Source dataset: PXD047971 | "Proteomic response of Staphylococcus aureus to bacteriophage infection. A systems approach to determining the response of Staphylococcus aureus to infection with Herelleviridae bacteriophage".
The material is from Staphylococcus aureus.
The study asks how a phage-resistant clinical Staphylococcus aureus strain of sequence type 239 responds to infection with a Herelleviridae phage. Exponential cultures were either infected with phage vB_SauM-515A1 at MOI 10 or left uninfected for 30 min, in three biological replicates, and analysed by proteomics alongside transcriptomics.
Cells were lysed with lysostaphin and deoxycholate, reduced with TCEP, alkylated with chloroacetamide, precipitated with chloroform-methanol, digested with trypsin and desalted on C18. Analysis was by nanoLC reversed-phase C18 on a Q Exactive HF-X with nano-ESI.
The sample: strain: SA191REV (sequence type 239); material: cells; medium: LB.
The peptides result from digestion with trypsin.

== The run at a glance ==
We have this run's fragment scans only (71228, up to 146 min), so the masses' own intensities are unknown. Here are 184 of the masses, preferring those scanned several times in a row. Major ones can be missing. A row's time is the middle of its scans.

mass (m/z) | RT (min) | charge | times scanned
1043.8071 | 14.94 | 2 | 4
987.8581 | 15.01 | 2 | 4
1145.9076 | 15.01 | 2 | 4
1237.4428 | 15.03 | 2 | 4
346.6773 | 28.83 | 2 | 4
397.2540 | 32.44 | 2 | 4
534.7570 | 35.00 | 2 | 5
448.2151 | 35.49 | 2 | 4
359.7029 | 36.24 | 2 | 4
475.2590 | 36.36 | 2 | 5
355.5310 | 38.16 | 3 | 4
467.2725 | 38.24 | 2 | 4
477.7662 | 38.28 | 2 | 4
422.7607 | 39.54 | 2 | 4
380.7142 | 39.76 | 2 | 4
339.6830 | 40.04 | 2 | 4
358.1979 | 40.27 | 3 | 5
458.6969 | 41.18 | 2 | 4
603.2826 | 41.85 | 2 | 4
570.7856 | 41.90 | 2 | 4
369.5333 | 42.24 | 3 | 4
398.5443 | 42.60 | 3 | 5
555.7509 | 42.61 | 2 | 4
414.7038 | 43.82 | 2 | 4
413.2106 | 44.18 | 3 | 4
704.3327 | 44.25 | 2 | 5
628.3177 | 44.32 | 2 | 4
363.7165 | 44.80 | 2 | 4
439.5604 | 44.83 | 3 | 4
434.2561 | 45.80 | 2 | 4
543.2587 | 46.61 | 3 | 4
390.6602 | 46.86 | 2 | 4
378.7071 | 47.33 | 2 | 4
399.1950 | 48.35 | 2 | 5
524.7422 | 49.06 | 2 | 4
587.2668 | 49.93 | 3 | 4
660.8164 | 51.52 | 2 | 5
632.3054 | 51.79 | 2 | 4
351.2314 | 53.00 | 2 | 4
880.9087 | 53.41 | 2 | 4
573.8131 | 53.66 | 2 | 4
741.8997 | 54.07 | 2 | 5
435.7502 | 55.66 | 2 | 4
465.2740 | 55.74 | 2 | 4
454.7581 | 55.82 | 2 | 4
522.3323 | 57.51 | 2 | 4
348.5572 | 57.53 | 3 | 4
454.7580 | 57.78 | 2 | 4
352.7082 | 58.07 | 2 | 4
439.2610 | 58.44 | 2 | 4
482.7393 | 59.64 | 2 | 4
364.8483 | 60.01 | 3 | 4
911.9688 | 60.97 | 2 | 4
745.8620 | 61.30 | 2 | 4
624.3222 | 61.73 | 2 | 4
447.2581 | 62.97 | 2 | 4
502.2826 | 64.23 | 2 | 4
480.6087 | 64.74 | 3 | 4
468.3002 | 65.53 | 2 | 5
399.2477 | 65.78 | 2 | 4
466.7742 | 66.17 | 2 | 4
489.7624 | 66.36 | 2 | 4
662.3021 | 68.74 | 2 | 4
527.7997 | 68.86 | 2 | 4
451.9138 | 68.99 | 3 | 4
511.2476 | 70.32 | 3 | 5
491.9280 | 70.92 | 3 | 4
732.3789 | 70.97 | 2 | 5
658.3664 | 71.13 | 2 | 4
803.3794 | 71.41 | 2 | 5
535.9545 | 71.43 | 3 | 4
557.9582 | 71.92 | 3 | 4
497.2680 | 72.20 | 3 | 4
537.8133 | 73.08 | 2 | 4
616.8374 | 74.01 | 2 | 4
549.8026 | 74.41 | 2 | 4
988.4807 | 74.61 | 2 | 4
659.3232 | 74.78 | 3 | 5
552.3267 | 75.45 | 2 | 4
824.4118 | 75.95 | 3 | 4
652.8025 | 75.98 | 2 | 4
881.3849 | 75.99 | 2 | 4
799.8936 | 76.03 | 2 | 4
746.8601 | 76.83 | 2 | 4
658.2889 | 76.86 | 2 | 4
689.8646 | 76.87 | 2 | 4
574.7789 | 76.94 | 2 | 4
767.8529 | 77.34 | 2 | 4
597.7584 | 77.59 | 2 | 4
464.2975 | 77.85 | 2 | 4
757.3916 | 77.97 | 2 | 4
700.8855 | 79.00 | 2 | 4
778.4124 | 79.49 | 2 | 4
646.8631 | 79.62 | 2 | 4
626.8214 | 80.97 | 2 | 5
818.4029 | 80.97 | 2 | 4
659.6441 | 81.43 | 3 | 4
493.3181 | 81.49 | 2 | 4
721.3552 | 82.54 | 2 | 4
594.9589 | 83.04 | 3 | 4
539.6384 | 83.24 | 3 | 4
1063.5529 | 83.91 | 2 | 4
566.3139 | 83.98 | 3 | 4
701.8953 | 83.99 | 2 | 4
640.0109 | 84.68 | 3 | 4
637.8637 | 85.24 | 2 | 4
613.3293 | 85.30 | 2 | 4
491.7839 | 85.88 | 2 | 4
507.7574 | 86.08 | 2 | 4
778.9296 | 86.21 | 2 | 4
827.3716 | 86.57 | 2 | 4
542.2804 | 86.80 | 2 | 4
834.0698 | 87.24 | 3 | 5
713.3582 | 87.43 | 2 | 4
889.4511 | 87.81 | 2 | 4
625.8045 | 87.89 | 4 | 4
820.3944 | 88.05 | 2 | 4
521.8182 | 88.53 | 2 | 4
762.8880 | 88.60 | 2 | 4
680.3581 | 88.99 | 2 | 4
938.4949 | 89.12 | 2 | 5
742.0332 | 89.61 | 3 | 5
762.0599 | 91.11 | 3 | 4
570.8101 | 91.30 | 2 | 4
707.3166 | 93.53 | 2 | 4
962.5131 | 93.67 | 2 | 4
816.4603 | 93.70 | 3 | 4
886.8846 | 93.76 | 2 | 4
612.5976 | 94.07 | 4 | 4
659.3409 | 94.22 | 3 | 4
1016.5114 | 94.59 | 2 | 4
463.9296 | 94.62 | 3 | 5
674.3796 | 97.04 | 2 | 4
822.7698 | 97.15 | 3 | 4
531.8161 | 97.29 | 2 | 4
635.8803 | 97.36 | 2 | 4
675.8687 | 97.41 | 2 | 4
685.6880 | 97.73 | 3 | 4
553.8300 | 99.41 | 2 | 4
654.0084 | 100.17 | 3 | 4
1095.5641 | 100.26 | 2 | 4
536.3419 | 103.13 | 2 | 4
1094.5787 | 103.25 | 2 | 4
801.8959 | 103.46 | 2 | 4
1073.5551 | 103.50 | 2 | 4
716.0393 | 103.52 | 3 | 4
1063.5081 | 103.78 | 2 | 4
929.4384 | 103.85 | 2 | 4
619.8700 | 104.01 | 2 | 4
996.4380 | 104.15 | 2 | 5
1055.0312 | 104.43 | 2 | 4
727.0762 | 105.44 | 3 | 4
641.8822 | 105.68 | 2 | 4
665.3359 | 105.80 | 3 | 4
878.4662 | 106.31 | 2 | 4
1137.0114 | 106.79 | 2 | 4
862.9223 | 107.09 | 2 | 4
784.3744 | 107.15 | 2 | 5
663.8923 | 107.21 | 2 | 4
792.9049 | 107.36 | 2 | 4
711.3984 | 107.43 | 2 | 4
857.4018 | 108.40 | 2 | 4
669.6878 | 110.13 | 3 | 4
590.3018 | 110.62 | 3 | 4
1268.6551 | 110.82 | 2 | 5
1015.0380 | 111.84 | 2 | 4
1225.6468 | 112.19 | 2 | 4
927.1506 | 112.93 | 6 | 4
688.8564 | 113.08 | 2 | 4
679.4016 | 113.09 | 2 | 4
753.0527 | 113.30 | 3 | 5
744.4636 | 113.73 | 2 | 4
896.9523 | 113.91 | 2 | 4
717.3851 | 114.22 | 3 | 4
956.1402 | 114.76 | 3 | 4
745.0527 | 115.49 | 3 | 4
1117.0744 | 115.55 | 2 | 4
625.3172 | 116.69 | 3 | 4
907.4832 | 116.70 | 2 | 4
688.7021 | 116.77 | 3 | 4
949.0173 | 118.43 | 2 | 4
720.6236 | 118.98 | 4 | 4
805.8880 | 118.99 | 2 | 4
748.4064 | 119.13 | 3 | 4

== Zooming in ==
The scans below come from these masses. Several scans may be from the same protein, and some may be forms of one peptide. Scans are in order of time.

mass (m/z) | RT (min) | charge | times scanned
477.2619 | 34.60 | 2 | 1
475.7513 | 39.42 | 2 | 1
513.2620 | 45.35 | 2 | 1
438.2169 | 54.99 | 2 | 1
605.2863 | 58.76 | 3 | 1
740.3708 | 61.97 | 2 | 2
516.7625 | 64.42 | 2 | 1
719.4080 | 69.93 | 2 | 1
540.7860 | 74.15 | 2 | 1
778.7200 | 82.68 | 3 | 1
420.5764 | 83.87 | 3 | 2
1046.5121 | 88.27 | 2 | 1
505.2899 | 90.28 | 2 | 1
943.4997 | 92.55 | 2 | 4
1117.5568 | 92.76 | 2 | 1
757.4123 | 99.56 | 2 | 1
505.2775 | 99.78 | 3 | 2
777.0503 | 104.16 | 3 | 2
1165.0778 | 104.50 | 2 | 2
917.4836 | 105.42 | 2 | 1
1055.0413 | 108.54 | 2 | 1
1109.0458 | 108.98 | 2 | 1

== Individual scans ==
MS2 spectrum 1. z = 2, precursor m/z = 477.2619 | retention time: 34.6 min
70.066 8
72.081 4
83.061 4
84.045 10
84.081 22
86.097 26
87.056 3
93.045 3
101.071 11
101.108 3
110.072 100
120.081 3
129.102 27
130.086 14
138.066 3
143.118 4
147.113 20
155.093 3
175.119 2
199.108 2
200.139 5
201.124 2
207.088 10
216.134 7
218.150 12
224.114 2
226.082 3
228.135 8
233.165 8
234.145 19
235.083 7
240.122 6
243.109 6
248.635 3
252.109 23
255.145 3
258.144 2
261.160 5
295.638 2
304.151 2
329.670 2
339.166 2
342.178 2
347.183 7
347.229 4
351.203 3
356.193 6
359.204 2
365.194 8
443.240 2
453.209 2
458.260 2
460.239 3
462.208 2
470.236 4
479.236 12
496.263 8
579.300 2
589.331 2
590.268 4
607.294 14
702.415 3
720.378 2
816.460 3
Fragment matches:
immonium Q-NH3	84.05
immonium K-NH3	84.08
immonium L/I	86.10
immonium N	87.06
immonium Q	101.07
immonium K	101.11
immonium H	110.07
y1-H2O	129.10
y1-NH3	130.09
y1	147.11
internal NL-CO	200.14
internal LS	201.12
y2-H2O	216.13
a2	224.11
internal NL	228.14
y2	234.15
b2-NH3	235.08
b4++	240.12
internal NQ	243.11
b2	252.11
b5-NH3++	295.64
b5++	304.15
internal NLN	342.18
b3-H2O	347.18
y3	347.23
internal LNQ	356.19
b3	365.19
y4-NH3	458.26
b4-NH3	462.21
internal NLNQ	470.24
b4	479.24
a5	579.30
y5	589.33
b5-NH3	590.27
b5	607.29
y6	702.42
b6	720.38
y7	816.46
Peptide matches:
* HNLNQLSK - 0.99

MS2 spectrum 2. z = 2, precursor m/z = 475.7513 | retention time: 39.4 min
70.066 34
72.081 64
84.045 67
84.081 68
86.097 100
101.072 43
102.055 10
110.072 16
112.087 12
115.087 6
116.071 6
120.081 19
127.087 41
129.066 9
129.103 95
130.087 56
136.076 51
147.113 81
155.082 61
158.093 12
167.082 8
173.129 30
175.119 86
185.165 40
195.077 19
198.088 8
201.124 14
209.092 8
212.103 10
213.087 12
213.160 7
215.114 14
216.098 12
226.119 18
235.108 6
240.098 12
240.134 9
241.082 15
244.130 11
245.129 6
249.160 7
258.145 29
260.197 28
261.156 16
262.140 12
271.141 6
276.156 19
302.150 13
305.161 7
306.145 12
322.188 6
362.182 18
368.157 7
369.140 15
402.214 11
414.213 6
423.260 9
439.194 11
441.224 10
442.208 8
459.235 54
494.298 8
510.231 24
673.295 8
Fragment matches:
immonium E-H2O	84.05
immonium K-NH3	84.08
immonium L/I	86.10
a1	101.07
immonium E	102.06
y1-H2O	129.10
y1-NH3	130.09
immonium Y	136.08
y1	147.11
b2-H2O	240.10
b2-NH3	241.08
y2	260.20
internal QAA	271.14
internal AAY	306.15
b3-H2O	368.16
b3-NH3	369.14
y3	423.26
b4-H2O	439.19
y4	494.30
b5-H2O	510.23
b6-H2O	673.30
Peptide matches:
* QEQAAYIK - 0.85
* other - 0.15

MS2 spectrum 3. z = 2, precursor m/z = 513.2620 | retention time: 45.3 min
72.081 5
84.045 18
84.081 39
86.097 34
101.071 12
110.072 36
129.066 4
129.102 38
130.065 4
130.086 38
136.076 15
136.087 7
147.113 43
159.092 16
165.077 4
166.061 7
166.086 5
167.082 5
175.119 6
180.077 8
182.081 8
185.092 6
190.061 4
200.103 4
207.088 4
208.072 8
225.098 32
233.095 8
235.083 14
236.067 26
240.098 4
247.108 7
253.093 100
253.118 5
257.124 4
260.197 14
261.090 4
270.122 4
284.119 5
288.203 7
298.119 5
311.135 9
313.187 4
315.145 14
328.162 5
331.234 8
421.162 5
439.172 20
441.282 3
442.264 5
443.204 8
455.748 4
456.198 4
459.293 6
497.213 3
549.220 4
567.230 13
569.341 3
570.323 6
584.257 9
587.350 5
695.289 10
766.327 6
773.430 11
Fragment matches:
immonium Q-NH3	84.05
immonium K-NH3	84.08
immonium L/I	86.10
immonium Q	101.07
immonium H	110.07
y1-H2O	129.10
y1-NH3	130.09
y1	147.11
immonium W	159.09
internal QA	200.10
a2	225.10
b2-H2O	235.08
b2	253.09
internal QQ	257.12
y2	260.20
b4++	284.12
internal QAL	313.19
internal WQ	315.15
internal QQA	328.16
y3	331.23
b3-H2O	421.16
b3	439.17
y4-H2O	441.28
y4-NH3	442.26
internal WQQ	443.20
y7++	455.75
y4	459.29
b4-H2O	549.22
b4	567.23
y5-NH3	570.32
y5	587.35
b5	695.29
b6	766.33
y6	773.43
Peptide matches:
* DHWQQALK - 0.99

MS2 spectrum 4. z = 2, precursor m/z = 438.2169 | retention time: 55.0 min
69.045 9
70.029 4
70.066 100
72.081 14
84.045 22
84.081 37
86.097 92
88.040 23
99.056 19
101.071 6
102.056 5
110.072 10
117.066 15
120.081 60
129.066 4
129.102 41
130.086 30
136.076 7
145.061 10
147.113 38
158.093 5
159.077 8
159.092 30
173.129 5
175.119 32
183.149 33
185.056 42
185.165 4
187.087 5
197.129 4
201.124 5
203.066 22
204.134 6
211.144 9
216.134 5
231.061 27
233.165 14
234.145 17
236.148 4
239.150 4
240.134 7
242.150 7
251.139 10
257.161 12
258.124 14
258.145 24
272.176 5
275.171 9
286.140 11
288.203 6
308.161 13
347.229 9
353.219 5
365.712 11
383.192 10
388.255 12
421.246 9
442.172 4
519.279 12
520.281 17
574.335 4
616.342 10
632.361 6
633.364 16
Fragment matches:
immonium Q-NH3	84.05
immonium K-NH3	84.08
immonium L/I	86.10
a1	88.04
immonium Q	101.07
y1-H2O	129.10
y1-NH3	130.09
y1	147.11
immonium W	159.09
a2	203.07
b2	231.06
y2-H2O	257.16
y2-NH3	258.15
y2	275.17
y3	388.26
y4	574.34
Peptide matches:
* DDAWLQK - 0.99

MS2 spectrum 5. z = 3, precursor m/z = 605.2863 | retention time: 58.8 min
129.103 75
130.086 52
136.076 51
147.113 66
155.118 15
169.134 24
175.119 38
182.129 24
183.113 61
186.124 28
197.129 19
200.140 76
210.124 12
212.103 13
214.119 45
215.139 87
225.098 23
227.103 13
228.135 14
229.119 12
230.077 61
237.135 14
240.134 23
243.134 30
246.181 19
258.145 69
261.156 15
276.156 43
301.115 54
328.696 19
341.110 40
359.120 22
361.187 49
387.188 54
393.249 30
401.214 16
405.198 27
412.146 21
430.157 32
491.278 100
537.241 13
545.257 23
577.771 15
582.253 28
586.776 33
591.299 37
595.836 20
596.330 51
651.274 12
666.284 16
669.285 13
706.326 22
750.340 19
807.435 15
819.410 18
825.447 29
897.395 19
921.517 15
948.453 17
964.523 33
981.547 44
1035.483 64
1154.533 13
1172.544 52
Fragment matches:
y1-H2O	129.10
y1-NH3	130.09
y1	147.11
a2	215.14
b2	243.13
y2-H2O	258.15
y2	276.16
internal DNA	301.12
internal EDN-H2O	341.11
internal EDN	359.12
y3-H2O	387.19
y3	405.20
internal EDNA	430.16
y10-H2O++	577.77
y10++	586.78
y5	591.30
y6	706.33
y7	819.41
y8	948.45
y9	1035.48
y10-H2O	1154.53
y10	1172.54
Peptide matches:
* IEDNAVHSELDSVEEK - 0.99

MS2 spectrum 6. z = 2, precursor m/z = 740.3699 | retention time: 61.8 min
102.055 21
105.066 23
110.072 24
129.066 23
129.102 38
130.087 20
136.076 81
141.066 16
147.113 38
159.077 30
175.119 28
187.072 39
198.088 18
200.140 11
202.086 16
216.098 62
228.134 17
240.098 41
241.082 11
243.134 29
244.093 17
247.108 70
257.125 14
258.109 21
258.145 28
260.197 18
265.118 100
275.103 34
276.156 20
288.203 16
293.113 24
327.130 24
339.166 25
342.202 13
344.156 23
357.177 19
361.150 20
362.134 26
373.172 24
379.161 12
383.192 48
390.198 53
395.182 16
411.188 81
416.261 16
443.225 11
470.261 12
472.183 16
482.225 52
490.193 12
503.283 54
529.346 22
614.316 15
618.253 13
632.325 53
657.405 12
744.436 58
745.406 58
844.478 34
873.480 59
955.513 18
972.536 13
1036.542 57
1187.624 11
Fragment matches:
a1	102.06
y1-H2O	129.10
y1-NH3	130.09
immonium Y	136.08
y1	147.11
y2-H2O	258.15
a2	265.12
b2-H2O	275.10
y2	276.16
b2	293.11
internal ELN-H2O	339.17
internal VIE	342.20
internal SQQ	344.16
internal ELN	357.18
internal YSQ-H2O	361.15
b3-H2O	362.13
y3-NH3	373.17
internal YSQ	379.16
y3	390.20
internal SQQV	443.23
internal QVIE	470.26
b4-H2O	490.19
y4	503.28
y5-H2O	614.32
b5-H2O	618.25
y5	632.33
y6	745.41
y7	844.48
y8-NH3	955.51
y8	972.54
y10	1187.62
Peptide matches:
* EYSQQVIELNEK - 0.99

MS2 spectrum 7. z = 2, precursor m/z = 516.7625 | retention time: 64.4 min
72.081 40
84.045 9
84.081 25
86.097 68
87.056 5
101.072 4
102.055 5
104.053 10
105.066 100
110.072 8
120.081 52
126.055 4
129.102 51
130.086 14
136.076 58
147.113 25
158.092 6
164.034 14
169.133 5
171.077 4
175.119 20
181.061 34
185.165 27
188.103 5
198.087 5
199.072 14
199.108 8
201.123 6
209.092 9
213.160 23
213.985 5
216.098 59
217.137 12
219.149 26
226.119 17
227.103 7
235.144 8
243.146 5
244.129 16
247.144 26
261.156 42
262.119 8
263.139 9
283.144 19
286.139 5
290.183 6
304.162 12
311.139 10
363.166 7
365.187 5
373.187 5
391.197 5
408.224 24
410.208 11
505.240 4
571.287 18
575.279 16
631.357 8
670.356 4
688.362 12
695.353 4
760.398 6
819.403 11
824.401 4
Fragment matches:
immonium V	72.08
immonium Q-NH3	84.05
immonium K-NH3	84.08
immonium N	87.06
immonium Q	101.07
immonium F	120.08
y1-H2O	129.10
y1-NH3	130.09
immonium Y	136.08
y1	147.11
a2	188.10
b2-H2O	198.09
b2-NH3	199.07
b2	216.10
y2-H2O	243.15
y2-NH3	244.13
y2	261.16
b3	363.17
y3-NH3	391.20
y3	408.22
internal FVY	410.21
y4	571.29
y5	670.36
Peptide matches:
* SQFVYFNK - 0.99

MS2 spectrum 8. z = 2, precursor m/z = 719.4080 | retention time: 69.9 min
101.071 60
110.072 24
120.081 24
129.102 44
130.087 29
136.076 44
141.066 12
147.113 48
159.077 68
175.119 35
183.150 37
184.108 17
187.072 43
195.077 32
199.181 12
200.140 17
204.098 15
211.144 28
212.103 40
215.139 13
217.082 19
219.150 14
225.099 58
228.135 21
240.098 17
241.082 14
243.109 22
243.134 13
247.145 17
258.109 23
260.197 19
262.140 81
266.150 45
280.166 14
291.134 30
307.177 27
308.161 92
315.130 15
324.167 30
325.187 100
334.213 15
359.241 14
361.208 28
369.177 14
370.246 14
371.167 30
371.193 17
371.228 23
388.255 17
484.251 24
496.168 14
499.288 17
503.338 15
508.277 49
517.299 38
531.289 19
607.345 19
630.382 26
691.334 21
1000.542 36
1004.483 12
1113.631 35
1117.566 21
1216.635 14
Fragment matches:
immonium Q	101.07
y1-H2O	129.10
y1-NH3	130.09
y1	147.11
a2	184.11
b2-NH3	195.08
b2	212.10
y2	260.20
b3-H2O	307.18
b3-NH3	308.16
b3	325.19
y3-H2O	370.25
internal NQQ	371.17
internal QIE	371.19
y3-NH3	371.23
y3	388.26
internal INQQ	484.25
y4-H2O	499.29
y4	517.30
y5	630.38
y8	1000.54
y9	1113.63
Peptide matches:
* NPIINQQIEQLK - 0.99

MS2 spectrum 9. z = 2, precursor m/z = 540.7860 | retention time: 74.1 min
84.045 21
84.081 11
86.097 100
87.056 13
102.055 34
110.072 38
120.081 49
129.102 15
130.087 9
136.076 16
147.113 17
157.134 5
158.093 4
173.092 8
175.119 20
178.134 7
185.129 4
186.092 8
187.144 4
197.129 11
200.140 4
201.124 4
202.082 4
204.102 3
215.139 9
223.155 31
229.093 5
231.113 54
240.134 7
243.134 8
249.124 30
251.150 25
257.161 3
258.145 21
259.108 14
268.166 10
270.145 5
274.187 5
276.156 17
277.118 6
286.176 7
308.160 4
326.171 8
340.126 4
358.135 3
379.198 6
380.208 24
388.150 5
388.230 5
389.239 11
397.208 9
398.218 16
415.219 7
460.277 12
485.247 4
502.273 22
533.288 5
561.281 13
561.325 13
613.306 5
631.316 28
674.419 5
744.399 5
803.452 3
Fragment matches:
immonium E-H2O	84.05
immonium K-NH3	84.08
immonium L/I	86.10
a1	102.06
immonium F	120.08
y1-H2O	129.10
y1-NH3	130.09
y1	147.11
a2	249.12
y2-H2O	258.15
b2-H2O	259.11
internal LTA-H2O	268.17
y2	276.16
b2	277.12
internal LTA	286.18
b3-H2O	388.15
y3	389.24
internal ELTA	415.22
y4	460.28
y5	561.33
y7	803.45
Peptide matches:
* EFELTAIEK via the M+1 peak - 0.99

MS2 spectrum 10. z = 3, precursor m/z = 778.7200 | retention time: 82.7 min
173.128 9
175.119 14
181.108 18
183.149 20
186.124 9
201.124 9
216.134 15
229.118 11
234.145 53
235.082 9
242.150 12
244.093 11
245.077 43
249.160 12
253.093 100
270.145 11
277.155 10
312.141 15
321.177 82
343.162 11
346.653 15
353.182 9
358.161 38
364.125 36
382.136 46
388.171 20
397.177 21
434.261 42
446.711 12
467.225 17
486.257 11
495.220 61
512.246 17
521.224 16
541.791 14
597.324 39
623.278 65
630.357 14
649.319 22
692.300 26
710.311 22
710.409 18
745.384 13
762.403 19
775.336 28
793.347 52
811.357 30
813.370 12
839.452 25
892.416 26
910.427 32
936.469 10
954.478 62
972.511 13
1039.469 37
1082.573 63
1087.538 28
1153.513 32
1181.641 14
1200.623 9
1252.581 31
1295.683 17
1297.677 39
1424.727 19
Fragment matches:
internal TV-CO	173.13
internal TV	201.12
y2-H2O	216.13
internal VE	229.12
y2	234.15
b2-H2O	235.08
internal LQ	242.15
internal EN	244.09
internal DE	245.08
internal LY-CO	249.16
b2	253.09
internal LY	277.16
b5++	312.14
y3	321.18
internal VEN	343.16
b6-H2O++	346.65
internal DEL	358.16
b3-H2O	364.13
b3	382.14
b7-H2O++	397.18
y4	434.26
b8-H2O++	446.71
a4	467.23
internal KDEL	486.26
b4	495.22
internal DELY	521.22
y9++	541.79
y5	597.32
b5	623.28
b6-H2O	692.30
b6	710.31
y6	710.41
y13++	762.40
b7-H2O	793.35
b7	811.36
y7	839.45
b8-H2O	892.42
b8	910.43
y8-H2O	936.47
y8	954.48
b9	1039.47
y9	1082.57
b10	1153.51
y10	1181.64
b11	1252.58
y11	1295.68
y12	1424.73
Peptide matches:
* HDELQSTVENVKDELYLSSK - 0.99

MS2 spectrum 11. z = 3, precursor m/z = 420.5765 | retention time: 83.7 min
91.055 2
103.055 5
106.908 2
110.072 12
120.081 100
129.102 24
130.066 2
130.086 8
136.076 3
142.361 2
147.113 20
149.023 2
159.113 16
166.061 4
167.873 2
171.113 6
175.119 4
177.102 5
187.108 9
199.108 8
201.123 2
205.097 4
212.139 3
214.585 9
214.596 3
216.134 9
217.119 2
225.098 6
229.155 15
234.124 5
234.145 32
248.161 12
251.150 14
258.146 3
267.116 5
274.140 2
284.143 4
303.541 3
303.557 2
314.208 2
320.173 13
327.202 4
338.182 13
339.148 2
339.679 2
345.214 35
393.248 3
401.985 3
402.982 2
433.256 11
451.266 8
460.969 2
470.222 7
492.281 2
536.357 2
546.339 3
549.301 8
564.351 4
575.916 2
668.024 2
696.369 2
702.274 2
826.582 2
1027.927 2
Fragment matches:
immonium H	110.07
immonium F	120.08
y1-H2O	129.10
y1-NH3	130.09
y1	147.11
internal PT-CO	171.11
internal FG-CO	177.10
internal PT	199.11
internal SI	201.12
internal FG	205.10
internal HS	225.10
y2	248.16
b2	251.15
internal SIL	314.21
b3-H2O	320.17
y3-H2O	327.20
b3	338.18
y3	345.21
b4-H2O	433.26
b4	451.27
y4	492.28
a5	536.36
b5-H2O	546.34
y5	549.30
b5	564.35
y6	696.37
Peptide matches:
* IHSILFGFPTK - 0.99

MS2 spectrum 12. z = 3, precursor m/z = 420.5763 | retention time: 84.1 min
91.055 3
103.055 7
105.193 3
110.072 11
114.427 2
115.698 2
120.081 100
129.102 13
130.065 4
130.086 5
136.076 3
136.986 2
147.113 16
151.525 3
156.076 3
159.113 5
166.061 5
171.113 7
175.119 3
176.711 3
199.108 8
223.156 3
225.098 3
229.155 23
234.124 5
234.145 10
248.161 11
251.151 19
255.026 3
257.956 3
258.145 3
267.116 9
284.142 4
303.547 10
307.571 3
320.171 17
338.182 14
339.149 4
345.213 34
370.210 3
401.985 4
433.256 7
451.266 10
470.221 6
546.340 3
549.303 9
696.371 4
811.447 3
The same precursor as scan 11 and at about the same time. Recurring here: scan 11's b2, b3, b4, y1, y2, y3, y5 and y6.
Fragment matches:
immonium H	110.07
immonium F	120.08
y1-H2O	129.10
y1-NH3	130.09
y1	147.11
internal PT-CO	171.11
internal PT	199.11
a2	223.16
internal HS	225.10
y2	248.16
b2	251.15
b3-H2O	320.17
b3	338.18
y3	345.21
b4-H2O	433.26
b4	451.27
b5-H2O	546.34
y5	549.30
y6	696.37
Peptide matches:
* IHSILFGFPTK - 0.99

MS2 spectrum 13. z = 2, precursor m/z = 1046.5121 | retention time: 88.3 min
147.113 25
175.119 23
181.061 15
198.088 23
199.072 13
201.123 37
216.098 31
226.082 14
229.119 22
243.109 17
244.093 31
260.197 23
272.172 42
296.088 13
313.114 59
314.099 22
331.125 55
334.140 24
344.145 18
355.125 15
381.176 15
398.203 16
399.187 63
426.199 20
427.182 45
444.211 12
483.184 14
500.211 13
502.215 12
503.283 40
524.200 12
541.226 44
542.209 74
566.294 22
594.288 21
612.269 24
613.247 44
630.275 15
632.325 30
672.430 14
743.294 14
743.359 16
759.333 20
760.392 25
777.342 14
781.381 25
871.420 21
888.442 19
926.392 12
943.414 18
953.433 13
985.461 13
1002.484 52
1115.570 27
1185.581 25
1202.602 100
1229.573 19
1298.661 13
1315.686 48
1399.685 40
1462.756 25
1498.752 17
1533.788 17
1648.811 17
Fragment matches:
y1	147.11
b2-H2O	198.09
b2-NH3	199.07
internal IS	201.12
b2	216.10
internal EN-H2O	226.08
internal DI	229.12
internal NQ	243.11
internal EN	244.09
y2	260.20
b3-H2O	313.11
b3-NH3	314.10
b3	331.13
internal DAF	334.14
internal DID	344.15
b4-H2O	426.20
b4-NH3	427.18
b4	444.21
internal NQQE	500.21
y4	503.28
b5-H2O	541.23
b5-NH3	542.21
b6-H2O	612.27
b6-NH3	613.25
b6	630.28
y5	632.33
y6-NH3	743.36
b7-H2O	759.33
b7	777.34
y7-NH3	871.42
y7	888.44
y8-NH3	985.46
y8	1002.48
y9	1115.57
y10-NH3	1185.58
y10	1202.60
y11-NH3	1298.66
y11	1315.69
y12	1462.76
y13	1533.79
y14	1648.81
Peptide matches:
* QSDIDAFISLNQQENEIK - 0.99

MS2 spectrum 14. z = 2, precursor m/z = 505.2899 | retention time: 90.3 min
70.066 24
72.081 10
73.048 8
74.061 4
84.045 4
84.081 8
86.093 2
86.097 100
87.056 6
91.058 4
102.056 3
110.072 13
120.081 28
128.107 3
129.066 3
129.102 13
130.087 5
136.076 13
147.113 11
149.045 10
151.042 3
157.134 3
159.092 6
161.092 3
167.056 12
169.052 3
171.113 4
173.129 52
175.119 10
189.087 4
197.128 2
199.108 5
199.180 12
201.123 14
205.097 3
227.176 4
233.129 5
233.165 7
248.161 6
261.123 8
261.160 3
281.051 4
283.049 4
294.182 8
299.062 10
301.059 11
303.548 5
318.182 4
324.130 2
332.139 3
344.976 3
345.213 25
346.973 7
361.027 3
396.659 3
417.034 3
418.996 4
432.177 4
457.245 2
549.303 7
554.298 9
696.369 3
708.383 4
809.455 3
Compared with scan 12, this peptide measures about 250.14 Da lighter. The peaks in common include that scan's y1, y2, y3, y5 and y6. Shifted by that mass: scan 12's b4 to 201.12 (b2 here).
Fragment matches:
immonium P	70.07
immonium T	74.06
immonium K-NH3	84.08
immonium L/I	86.10
immonium F	120.08
y1-H2O	129.10
y1-NH3	130.09
y1	147.11
internal PT-CO	171.11
a2	173.13
internal PT	199.11
internal IL-CO	199.18
b2	201.12
internal FG	205.10
internal IL	227.18
internal LF-CO	233.17
y2	248.16
internal LF	261.16
internal LFG	318.18
y3	345.21
y5	549.30
y6	696.37
y7	809.46
Peptide matches:
* SILFGFPTK - 0.99

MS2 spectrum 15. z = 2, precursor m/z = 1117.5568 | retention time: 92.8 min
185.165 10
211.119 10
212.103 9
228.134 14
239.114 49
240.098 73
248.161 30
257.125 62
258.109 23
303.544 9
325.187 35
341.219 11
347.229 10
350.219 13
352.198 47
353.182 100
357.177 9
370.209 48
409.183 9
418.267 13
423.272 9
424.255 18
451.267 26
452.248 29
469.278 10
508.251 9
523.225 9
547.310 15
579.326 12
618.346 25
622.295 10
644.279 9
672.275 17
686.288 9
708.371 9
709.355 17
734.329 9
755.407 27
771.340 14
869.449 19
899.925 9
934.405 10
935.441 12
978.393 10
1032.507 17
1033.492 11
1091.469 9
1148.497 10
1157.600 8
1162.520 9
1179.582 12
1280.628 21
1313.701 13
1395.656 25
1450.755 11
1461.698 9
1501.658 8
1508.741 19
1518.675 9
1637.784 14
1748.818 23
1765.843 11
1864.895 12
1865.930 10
Fragment matches:
internal VQ	228.13
b2-H2O	239.11
b2-NH3	240.10
y2	248.16
b2	257.13
internal QE	258.11
internal QLV	341.22
y3	347.23
b3-H2O	352.20
b3-NH3	353.18
internal VQE	357.18
b3	370.21
internal HAEA	409.18
y4	418.27
b4-H2O	451.27
b4-NH3	452.25
b4	469.28
y9-NH3++	508.25
y5	547.31
b5-H2O	579.33
y6	618.35
b6-H2O	708.37
b6-NH3	709.36
y7	755.41
y8	869.45
b15-H2O++	899.93
b16-H2O++	935.44
y9	1032.51
y10	1179.58
y11	1280.63
y12	1395.66
b12-H2O	1461.70
y13	1508.74
y14	1637.78
y15-NH3	1748.82
y15	1765.84
y16	1864.90
Peptide matches:
* QQLVQELDTFYNHAEAVTK - 0.99

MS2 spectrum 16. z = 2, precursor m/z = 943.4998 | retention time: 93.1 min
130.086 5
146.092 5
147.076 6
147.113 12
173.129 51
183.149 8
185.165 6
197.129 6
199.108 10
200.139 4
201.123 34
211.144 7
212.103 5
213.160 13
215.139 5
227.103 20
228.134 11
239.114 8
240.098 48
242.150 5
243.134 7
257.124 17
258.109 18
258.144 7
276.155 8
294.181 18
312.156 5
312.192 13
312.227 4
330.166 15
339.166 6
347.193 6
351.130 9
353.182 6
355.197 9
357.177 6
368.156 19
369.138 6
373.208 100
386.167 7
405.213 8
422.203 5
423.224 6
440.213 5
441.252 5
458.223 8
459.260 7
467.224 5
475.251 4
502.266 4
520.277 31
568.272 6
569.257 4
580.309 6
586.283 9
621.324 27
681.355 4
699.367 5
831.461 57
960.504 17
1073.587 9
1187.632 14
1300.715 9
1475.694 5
Fragment matches:
y1-NH3	130.09
y1	147.11
a2	173.13
internal PI-CO	183.15
internal IT-H2O	197.13
internal EP-CO	199.11
internal LN-CO	200.14
b2	201.12
internal PI	211.14
internal IT	215.14
internal EP	227.10
internal LN	228.13
internal EQ-H2O	240.10
internal QL	242.15
internal LE	243.13
internal QQ	257.12
internal EQ	258.11
y2-H2O	258.14
y2	276.16
internal PIT-H2O	294.18
b3-H2O	312.16
internal PIT	312.19
b3	330.17
internal NIE-H2O	339.17
y3-H2O	355.20
internal NIE	357.18
internal EQQ-H2O	368.16
y3	373.21
internal EQQ	386.17
b4-H2O	440.21
b4	458.22
internal PITF	459.26
y4-H2O	502.27
y4	520.28
b5-H2O	568.27
b5-NH3	569.26
b5	586.28
y5	621.32
b6-H2O	681.36
b6	699.37
y7	831.46
y8	960.50
y9	1073.59
y10	1187.63
y11	1300.72
Peptide matches:
* SLEQQLNIEPITFPEK - 0.99

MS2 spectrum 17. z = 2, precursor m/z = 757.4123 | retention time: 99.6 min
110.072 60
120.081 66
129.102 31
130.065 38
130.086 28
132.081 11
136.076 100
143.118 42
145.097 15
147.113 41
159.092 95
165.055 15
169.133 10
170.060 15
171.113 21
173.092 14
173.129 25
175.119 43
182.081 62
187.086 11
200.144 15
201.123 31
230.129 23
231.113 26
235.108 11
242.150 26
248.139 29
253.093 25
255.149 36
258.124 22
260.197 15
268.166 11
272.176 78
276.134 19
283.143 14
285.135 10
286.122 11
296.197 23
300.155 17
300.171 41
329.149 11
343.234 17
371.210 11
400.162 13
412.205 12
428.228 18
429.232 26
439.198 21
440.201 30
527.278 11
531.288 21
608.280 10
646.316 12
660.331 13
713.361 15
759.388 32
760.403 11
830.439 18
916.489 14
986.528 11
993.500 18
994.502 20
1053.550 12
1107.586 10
Fragment matches:
immonium H	110.07
immonium F	120.08
y1-H2O	129.10
y1-NH3	130.09
y1	147.11
immonium W	159.09
a2	173.13
b2	201.12
y2	260.20
b3-H2O	296.20
internal FHD	400.16
internal QWL	428.23
y8++	527.28
b6	713.36
y7	916.49
y8	1053.55
Peptide matches:
* LSLFHDVQQWLK - 0.99
Apparently also in the isolation window: TAYAGATTGQQLLYALDEQVR (3+), giving b2 173.09, y1 175.12, y4 531.29, y5 646.32, y7 830.44, y8 993.50

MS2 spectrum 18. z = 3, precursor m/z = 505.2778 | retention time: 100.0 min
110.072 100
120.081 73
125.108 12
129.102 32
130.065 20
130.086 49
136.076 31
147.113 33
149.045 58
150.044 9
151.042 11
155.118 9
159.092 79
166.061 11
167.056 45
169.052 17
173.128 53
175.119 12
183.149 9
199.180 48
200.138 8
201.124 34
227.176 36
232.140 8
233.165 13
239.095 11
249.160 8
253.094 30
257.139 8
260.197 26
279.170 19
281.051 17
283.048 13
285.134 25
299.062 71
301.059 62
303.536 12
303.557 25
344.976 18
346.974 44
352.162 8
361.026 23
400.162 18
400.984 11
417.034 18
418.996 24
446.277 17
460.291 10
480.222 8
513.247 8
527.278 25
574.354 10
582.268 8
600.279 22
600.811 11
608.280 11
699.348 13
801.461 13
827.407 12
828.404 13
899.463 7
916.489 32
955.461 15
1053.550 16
Same neutral mass as scan 17, at another charge and at about the same time. Shared peaks include scan 17's b2, y1, y2, y7, y8 and y8++.
Fragment matches:
immonium H	110.07
immonium F	120.08
y1-H2O	129.10
y1-NH3	130.09
y1	147.11
immonium W	159.09
a2	173.13
b2	201.12
y2	260.20
internal HDV	352.16
internal FHD	400.16
y3	446.28
internal HDVQ	480.22
internal LFHD	513.25
y8++	527.28
y9++	600.81
y6	801.46
y7-NH3	899.46
y7	916.49
y8	1053.55
Peptide matches:
* LSLFHDVQQWLK - 0.99

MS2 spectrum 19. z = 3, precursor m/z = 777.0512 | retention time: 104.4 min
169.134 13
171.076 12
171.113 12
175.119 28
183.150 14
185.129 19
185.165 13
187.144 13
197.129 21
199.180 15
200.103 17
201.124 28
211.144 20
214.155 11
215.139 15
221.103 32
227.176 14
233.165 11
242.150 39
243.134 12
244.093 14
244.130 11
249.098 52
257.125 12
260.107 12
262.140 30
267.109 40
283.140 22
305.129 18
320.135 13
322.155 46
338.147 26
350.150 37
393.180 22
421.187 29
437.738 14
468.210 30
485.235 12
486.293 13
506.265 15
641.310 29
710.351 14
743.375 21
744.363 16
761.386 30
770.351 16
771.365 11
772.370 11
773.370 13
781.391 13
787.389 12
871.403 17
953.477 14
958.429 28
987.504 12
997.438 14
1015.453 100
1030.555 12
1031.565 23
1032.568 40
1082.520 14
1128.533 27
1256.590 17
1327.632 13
Fragment matches:
y1	175.12
internal AGA	200.10
a2	214.16
b2	242.15
internal QAG	257.13
b4-NH3	468.21
b4	485.24
y5	641.31
b6-H2O	743.38
b6-NH3	744.36
b6	761.39
y6	770.35
y7	871.40
y8	958.43
y9-H2O	997.44
y9	1015.45
y10	1128.53
y12	1256.59
y13	1327.63
Peptide matches:
* QLQDYLLQAGALGSTEFTSMR - 0.99

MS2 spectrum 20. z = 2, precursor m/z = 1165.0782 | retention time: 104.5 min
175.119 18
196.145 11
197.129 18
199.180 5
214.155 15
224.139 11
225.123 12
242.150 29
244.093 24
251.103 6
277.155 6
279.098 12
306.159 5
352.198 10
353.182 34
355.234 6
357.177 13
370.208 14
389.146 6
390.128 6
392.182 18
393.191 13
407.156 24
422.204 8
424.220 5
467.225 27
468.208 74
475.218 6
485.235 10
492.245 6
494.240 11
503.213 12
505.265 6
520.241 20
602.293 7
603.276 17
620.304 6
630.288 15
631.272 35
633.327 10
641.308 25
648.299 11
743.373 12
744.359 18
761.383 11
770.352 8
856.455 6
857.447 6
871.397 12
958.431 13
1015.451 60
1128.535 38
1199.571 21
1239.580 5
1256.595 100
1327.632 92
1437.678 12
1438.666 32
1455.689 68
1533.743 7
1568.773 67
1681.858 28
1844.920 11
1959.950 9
Same neutral mass as scan 19, in a different charge state and at about the same time. Recurring here: that scan's y5, y6, y7, y8, y9, y10, y12 and y13.
Fragment matches:
y1	175.12
a2	214.16
b2-H2O	224.14
b2-NH3	225.12
b2	242.15
internal QD	244.09
internal DY-CO	251.10
internal YL	277.16
internal DY	279.10
y2	306.16
b3-H2O	352.20
b3-NH3	353.18
internal LLQ	355.23
internal LQD	357.18
b3	370.21
internal DYL	392.18
y3	393.19
internal QDY	407.16
b4-H2O	467.23
b4-NH3	468.21
b4	485.24
y4	494.24
internal DYLL	505.27
internal LQDY	520.24
a5	620.30
b5-H2O	630.29
b5-NH3	631.27
y5	641.31
b5	648.30
b6-H2O	743.37
b6-NH3	744.36
b6	761.38
y6	770.35
b7-H2O	856.46
b7-NH3	857.45
y7	871.40
y8	958.43
y9	1015.45
y10	1128.54
y11	1199.57
y12	1256.60
y13	1327.63
y14-H2O	1437.68
y14-NH3	1438.67
y14	1455.69
y15	1568.77
y16	1681.86
y17	1844.92
y18	1959.95
Peptide matches:
* QLQDYLLQAGALGSTEFTSMR - 0.99

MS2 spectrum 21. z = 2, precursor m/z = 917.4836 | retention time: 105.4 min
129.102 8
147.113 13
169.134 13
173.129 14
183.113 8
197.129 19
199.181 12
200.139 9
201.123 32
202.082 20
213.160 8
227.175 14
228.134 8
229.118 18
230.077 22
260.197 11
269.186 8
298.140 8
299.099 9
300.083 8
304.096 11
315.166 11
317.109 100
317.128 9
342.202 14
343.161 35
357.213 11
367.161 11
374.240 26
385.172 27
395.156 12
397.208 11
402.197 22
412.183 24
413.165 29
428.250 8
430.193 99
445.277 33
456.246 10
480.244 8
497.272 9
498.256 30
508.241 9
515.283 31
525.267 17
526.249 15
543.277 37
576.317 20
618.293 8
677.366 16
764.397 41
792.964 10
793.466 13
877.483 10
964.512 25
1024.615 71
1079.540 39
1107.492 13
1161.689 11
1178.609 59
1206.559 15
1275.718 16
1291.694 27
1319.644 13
Fragment matches:
y1-H2O	129.10
y1	147.11
a2	173.13
b2-H2O	183.11
internal LI-CO	199.18
internal NI-CO	200.14
b2	201.12
internal SN	202.08
internal IV	213.16
internal LI	227.18
internal NI	228.13
internal DL	229.12
internal ND	230.08
y2	260.20
b3-NH3	298.14
internal SND-H2O	299.10
b3	315.17
internal SND	317.11
internal MAN	317.13
internal DLI	342.20
internal NDL	343.16
y3-NH3	357.21
y3	374.24
a4	402.20
b4-H2O	412.18
b4-NH3	413.17
y4-NH3	428.25
b4	430.19
y4	445.28
internal NDLI	456.25
a5	515.28
b5-H2O	525.27
b5-NH3	526.25
b5	543.28
y5	576.32
y6	677.37
y7	764.40
y8	877.48
y9	964.51
y10	1079.54
y11	1178.61
y12	1291.69
Peptide matches:
* ISNDLIVDSISTMANIK - 0.99
Apparently also in the isolation window: GMDIVIVTTANTDEEAR (2+), giving b3 304.10, y10 1107.49, y11 1206.56, y12 1319.64

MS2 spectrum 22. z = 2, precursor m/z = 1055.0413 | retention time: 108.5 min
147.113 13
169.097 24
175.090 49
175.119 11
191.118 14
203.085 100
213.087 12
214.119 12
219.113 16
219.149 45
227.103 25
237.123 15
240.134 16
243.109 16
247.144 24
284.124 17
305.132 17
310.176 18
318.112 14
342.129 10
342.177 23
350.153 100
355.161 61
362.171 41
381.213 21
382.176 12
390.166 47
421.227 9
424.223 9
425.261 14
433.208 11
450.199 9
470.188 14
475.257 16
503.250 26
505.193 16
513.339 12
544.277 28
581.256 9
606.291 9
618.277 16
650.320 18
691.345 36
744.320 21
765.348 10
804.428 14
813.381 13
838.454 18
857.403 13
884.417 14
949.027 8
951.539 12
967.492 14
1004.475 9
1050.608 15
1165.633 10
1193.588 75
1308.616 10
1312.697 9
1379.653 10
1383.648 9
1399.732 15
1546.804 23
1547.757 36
Fragment matches:
y1	175.12
a2	237.12
y3	425.26
b4	450.20
y7	838.45
y8	951.54
y9	1050.61
y10	1165.63
y11	1312.70
y12	1399.73
y13	1546.80
Peptide matches:
* TYQGIFSFDVLGLQDIHR - 0.90

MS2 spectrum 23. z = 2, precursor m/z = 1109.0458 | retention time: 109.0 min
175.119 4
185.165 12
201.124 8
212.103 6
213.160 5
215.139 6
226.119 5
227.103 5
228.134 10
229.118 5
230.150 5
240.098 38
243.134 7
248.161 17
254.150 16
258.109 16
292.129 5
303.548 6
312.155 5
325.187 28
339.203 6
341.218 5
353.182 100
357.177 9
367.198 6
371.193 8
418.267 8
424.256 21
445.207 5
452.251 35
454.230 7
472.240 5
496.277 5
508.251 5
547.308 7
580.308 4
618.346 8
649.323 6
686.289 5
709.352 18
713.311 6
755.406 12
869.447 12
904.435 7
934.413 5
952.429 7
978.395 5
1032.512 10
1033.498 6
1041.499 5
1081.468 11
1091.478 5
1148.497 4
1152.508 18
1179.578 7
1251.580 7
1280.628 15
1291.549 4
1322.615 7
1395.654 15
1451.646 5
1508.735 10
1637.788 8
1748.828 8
Relative to scan 15, the neutral mass is about 17.02 Da lighter. Recurring here: scan 15's y7, y8, y9, y10, y11, y12, y13 and y14. Moved by the same mass: scan 15's b2 to 240.10, b3 to 353.18, b4 to 452.25.
Fragment matches:
internal LV-CO	185.17
internal VT	201.12
a2	212.10
internal LV	213.16
internal EL-CO	215.14
internal VQ	228.13
internal LD	229.12
y2-H2O	230.15
b2	240.10
internal EL	243.13
y2	248.16
internal QE	258.11
a3	325.19
internal QLV	341.22
b3	353.18
internal VQE	357.18
internal QEL	371.19
y4	418.27
a4	424.26
b4	452.25
y9-NH3++	508.25
y5	547.31
b5	580.31
y6	618.35
b6	709.35
y7	755.41
y8	869.45
y9	1032.51
y10	1179.58
y11	1280.63
y12	1395.65
y13	1508.74
y14	1637.79
y15-NH3	1748.83
Peptide matches:
* [Gln->pyro-Glu]-QQLVQELDTFYNHAEAVTK - 0.99

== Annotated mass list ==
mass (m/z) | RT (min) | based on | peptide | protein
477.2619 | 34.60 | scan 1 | HNLNQLSK | DNA repair protein Rad50 (A0A2C9TJZ8)
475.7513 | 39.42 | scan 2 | QEQAAYIK | DNA repair protein Rad50 (A0A2C9TJZ8)
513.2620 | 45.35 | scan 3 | DHWQQALK | DNA repair protein Rad50 (A0A2C9TJZ8)
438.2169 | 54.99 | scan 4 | DDAWLQK | DNA repair protein Rad50 (A0A2C9TJZ8)
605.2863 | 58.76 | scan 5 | IEDNAVHSELDSVEEK | DNA repair protein Rad50 (A0A2C9TJZ8)
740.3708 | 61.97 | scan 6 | EYSQQVIELNEK | DNA repair protein Rad50 (A0A2C9TJZ8)
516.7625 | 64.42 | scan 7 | SQFVYFNK | DNA repair protein Rad50 (A0A2C9TJZ8)
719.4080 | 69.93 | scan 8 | NPIINQQIEQLK | DNA repair protein Rad50 (A0A2C9TJZ8)
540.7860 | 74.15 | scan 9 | EFELTAIEK via the M+1 peak | DNA repair protein Rad50 (A0A2C9TJZ8)
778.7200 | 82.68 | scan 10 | HDELQSTVENVKDELYLSSK | DNA repair protein Rad50 (A0A2C9TJZ8)
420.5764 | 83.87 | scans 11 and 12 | IHSILFGFPTK | DNA repair protein Rad50 (A0A2C9TJZ8)
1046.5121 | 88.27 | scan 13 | QSDIDAFISLNQQENEIK | DNA repair protein Rad50 (A0A2C9TJZ8)
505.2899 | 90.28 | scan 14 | SILFGFPTK | DNA repair protein Rad50 (A0A2C9TJZ8)
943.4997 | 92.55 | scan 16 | SLEQQLNIEPITFPEK | DNA repair protein Rad50 (A0A2C9TJZ8)
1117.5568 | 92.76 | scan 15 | QQLVQELDTFYNHAEAVTK | DNA repair protein Rad50 (A0A2C9TJZ8)
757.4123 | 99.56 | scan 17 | LSLFHDVQQWLK | DNA repair protein Rad50 (A0A2C9TJZ8)
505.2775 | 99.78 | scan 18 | LSLFHDVQQWLK | DNA repair protein Rad50 (A0A2C9TJZ8)
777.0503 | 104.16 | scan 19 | QLQDYLLQAGALGSTEFTSMR | DNA repair protein Rad50 (A0A2C9TJZ8)
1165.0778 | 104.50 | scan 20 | QLQDYLLQAGALGSTEFTSMR | DNA repair protein Rad50 (A0A2C9TJZ8)
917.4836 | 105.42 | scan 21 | ISNDLIVDSISTMANIK | DNA repair protein Rad50 (A0A2C9TJZ8)
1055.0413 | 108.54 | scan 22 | TYQGIFSFDVLGLQDIHR | DNA repair protein Rad50 (A0A2C9TJZ8)
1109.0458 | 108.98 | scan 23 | [Gln->pyro-Glu]-QQLVQELDTFYNHAEAVTK | DNA repair protein Rad50 (A0A2C9TJZ8)

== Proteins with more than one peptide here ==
- Scans 1, 2, 3, 4, 5, 6, 7, 8, 9, 10, 11, 12, 13, 14, 15, 16, 17, 18, 19, 20, 21, 22 and 23: 19 peptides of DNA repair protein Rad50 (EQ90_10465, A0A2C9TJZ8). These scans cover residues 43-53, 106-112, 121-138, 144-164, 181-192, 227-234, 254-269, 310-327, 330-338, 381-388, 399-414, 426-437, 549-556, 579-615 and 629-667 of its 978 residues.